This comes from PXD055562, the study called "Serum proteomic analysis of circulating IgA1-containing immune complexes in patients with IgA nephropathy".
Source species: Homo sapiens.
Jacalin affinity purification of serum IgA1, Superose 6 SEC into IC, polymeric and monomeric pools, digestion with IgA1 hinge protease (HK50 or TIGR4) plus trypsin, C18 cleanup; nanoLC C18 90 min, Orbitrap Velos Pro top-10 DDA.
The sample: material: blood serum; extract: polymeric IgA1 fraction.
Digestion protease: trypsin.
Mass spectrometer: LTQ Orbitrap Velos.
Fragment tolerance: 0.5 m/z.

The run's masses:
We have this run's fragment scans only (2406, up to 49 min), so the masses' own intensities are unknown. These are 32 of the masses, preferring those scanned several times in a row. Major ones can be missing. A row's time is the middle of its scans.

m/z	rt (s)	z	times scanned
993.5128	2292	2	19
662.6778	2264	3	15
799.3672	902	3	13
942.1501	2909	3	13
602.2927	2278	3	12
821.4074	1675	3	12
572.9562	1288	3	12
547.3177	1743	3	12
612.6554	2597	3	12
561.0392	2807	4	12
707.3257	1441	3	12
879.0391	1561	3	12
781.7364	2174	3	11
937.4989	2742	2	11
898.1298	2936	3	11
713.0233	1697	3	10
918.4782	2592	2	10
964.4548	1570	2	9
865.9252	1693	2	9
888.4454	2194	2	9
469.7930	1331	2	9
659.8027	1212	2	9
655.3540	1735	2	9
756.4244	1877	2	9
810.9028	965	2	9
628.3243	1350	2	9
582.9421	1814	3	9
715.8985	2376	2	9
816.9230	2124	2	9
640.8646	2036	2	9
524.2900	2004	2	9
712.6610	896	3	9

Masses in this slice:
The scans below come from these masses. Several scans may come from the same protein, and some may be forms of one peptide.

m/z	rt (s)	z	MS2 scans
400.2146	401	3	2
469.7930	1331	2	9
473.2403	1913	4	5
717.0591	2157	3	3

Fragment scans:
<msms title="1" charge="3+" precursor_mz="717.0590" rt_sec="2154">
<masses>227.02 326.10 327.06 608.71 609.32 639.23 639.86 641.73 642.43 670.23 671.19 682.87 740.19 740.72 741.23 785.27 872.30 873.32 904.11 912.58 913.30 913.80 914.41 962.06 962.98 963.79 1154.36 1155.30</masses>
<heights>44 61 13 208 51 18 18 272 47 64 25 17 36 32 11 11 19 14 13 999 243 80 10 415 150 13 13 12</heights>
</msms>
Match: IIVPLNNREN[Deamidated]ISDPTSPLR
Match probability: 0.35
Other possibilities: IIVPLNN[Deamidated]RENISDPTSPLR, probability 0.30; IIVPLN[Deamidated]NRENISDPTSPLR, probability 0.20; something else, probability 0.15
Protein: Immunoglobulin J chain (JCHAIN, P01591)
Annotated peaks for the leading candidate:
- y6, 670.23
- y16(2+), 912.58
- y16(3+), 608.71
- y17(2+), 962.06
- y17(3+), 641.73
- b2, 227.02
- b3, 326.10
- b13(2+), 740.19
- y6 13C, 671.19

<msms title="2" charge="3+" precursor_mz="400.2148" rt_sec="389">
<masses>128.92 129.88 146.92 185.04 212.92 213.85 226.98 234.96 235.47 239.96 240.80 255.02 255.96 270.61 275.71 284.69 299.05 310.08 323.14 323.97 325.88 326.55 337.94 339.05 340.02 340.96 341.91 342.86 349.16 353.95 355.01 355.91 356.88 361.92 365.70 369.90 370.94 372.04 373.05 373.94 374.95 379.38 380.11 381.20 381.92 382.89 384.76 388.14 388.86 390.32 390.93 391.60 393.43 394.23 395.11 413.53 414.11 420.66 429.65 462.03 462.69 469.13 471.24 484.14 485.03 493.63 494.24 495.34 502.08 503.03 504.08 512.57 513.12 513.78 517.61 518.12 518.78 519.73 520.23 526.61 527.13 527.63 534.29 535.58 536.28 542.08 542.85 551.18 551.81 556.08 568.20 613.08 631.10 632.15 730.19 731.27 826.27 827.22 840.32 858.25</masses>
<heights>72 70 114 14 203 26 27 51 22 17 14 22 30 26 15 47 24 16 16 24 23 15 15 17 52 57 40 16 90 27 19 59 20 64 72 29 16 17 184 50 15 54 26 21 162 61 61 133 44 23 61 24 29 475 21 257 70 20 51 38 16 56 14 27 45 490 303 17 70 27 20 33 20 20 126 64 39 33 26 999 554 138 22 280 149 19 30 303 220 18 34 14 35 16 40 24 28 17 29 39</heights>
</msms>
Match: SFVAYEELIK
Match probability: 0.50
Other possibilities: something else, probability 0.50
Protein: tRNA (adenine(58)-N(1))-methyltransferase catalytic subunit TRMT61A (TRMT61A, Q96FX7), if the peptide is right
Annotated peaks:
- y1, 146.92
- y3, 373.05
- y4, 502.08
- y5, 631.10
- b2, 234.96
- b5, 568.20
- b6(2+), 349.16
- b7, 826.27
- b7(2+), 413.53
- b9(2+), 526.61
- b9-H2O(2+), 517.61
- precursor-H2O(3+), 394.23
- y3 13C, 373.94
- y4 13C, 503.03
- y5 13C, 632.15
- b7 13C, 827.22

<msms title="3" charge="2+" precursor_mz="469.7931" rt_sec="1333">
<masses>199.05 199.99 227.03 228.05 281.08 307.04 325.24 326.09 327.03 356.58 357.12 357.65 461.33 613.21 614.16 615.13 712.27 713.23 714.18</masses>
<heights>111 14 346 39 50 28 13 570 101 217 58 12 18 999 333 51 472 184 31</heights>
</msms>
Match: IIVPLNNR
Match probability: 0.90
Protein: Immunoglobulin J chain (JCHAIN, P01591)
Annotated peaks:
- y5, 613.21
- y5(2+), 307.04
- y6, 712.27
- y6(2+), 356.58
- b2, 227.03
- b3, 326.09
- a2, 199.05
- y5 13C, 614.16
- y6 13C, 713.23

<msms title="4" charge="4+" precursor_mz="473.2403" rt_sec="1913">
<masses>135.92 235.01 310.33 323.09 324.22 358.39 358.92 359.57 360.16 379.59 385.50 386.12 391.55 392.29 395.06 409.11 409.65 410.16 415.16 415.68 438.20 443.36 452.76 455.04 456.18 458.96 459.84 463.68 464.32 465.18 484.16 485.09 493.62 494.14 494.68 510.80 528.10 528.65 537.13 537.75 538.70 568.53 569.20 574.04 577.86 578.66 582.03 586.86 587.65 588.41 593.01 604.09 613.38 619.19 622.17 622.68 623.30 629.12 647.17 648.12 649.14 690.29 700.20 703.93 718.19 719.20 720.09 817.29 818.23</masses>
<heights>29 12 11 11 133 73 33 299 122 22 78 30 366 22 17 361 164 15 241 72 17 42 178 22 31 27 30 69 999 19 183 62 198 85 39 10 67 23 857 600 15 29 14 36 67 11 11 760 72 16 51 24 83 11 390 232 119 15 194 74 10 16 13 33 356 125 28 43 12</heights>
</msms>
Match: M[Oxidation]SLIDLAGSERASSTHAK
Match probability: 0.80
Other possibilities: something else, probability 0.20
Protein: Kinesin-like protein KIF18B (KIF18B, Q86Y91), if the peptide is right
Annotated peaks:
- y4, 456.18
- y9(2+), 493.62
- y10(2+), 537.13
- b8, 817.29
- b9(2+), 452.76
- b14(2+), 718.19
- y6-NH3, 613.38
- b8 13C, 818.23

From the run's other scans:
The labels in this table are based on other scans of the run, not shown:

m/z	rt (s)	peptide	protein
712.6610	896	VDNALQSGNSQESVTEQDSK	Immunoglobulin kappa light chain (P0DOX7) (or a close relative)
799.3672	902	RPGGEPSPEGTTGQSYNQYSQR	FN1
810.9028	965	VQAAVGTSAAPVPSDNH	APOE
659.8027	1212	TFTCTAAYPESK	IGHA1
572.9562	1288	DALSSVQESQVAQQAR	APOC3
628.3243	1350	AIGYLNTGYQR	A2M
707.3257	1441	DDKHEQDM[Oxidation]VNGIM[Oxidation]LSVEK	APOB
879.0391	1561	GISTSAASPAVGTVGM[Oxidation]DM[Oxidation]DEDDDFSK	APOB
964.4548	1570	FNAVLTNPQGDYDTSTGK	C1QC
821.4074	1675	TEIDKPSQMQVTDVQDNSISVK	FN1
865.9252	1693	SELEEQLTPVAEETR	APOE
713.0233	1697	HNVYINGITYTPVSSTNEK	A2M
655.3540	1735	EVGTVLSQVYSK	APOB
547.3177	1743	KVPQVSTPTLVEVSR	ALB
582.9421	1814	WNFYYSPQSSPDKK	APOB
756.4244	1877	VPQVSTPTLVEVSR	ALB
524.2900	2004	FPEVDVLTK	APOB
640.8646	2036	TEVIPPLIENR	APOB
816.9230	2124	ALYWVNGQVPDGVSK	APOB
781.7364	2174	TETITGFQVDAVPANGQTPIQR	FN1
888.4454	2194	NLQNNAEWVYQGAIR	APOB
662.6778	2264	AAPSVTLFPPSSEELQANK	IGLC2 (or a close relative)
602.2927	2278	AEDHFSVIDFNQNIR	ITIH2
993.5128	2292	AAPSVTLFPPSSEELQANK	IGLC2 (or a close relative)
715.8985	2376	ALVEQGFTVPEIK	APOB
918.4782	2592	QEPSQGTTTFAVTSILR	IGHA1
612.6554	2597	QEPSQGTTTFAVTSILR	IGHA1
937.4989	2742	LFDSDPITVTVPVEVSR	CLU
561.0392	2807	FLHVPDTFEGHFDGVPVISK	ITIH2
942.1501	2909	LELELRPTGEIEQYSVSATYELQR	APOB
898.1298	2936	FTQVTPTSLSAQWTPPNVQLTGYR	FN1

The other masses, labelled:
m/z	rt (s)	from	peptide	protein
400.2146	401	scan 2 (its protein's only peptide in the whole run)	SFVAYEELIK (uncertain)	TRMT61A, if the peptide is right (rests on one peptide)
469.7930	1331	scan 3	IIVPLNNR	JCHAIN
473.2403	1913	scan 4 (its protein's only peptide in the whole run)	M[Oxidation]SLIDLAGSERASSTHAK (uncertain)	KIF18B, if the peptide is right (rests on one peptide)
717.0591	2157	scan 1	IIVPLNNREN[Deamidated]ISDPTSPLR (site uncertain)	JCHAIN

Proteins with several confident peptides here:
- Scans 1 and 3: 2 peptides of Immunoglobulin J chain (JCHAIN, P01591). These scans cover residues 62-80 of its 159 residues.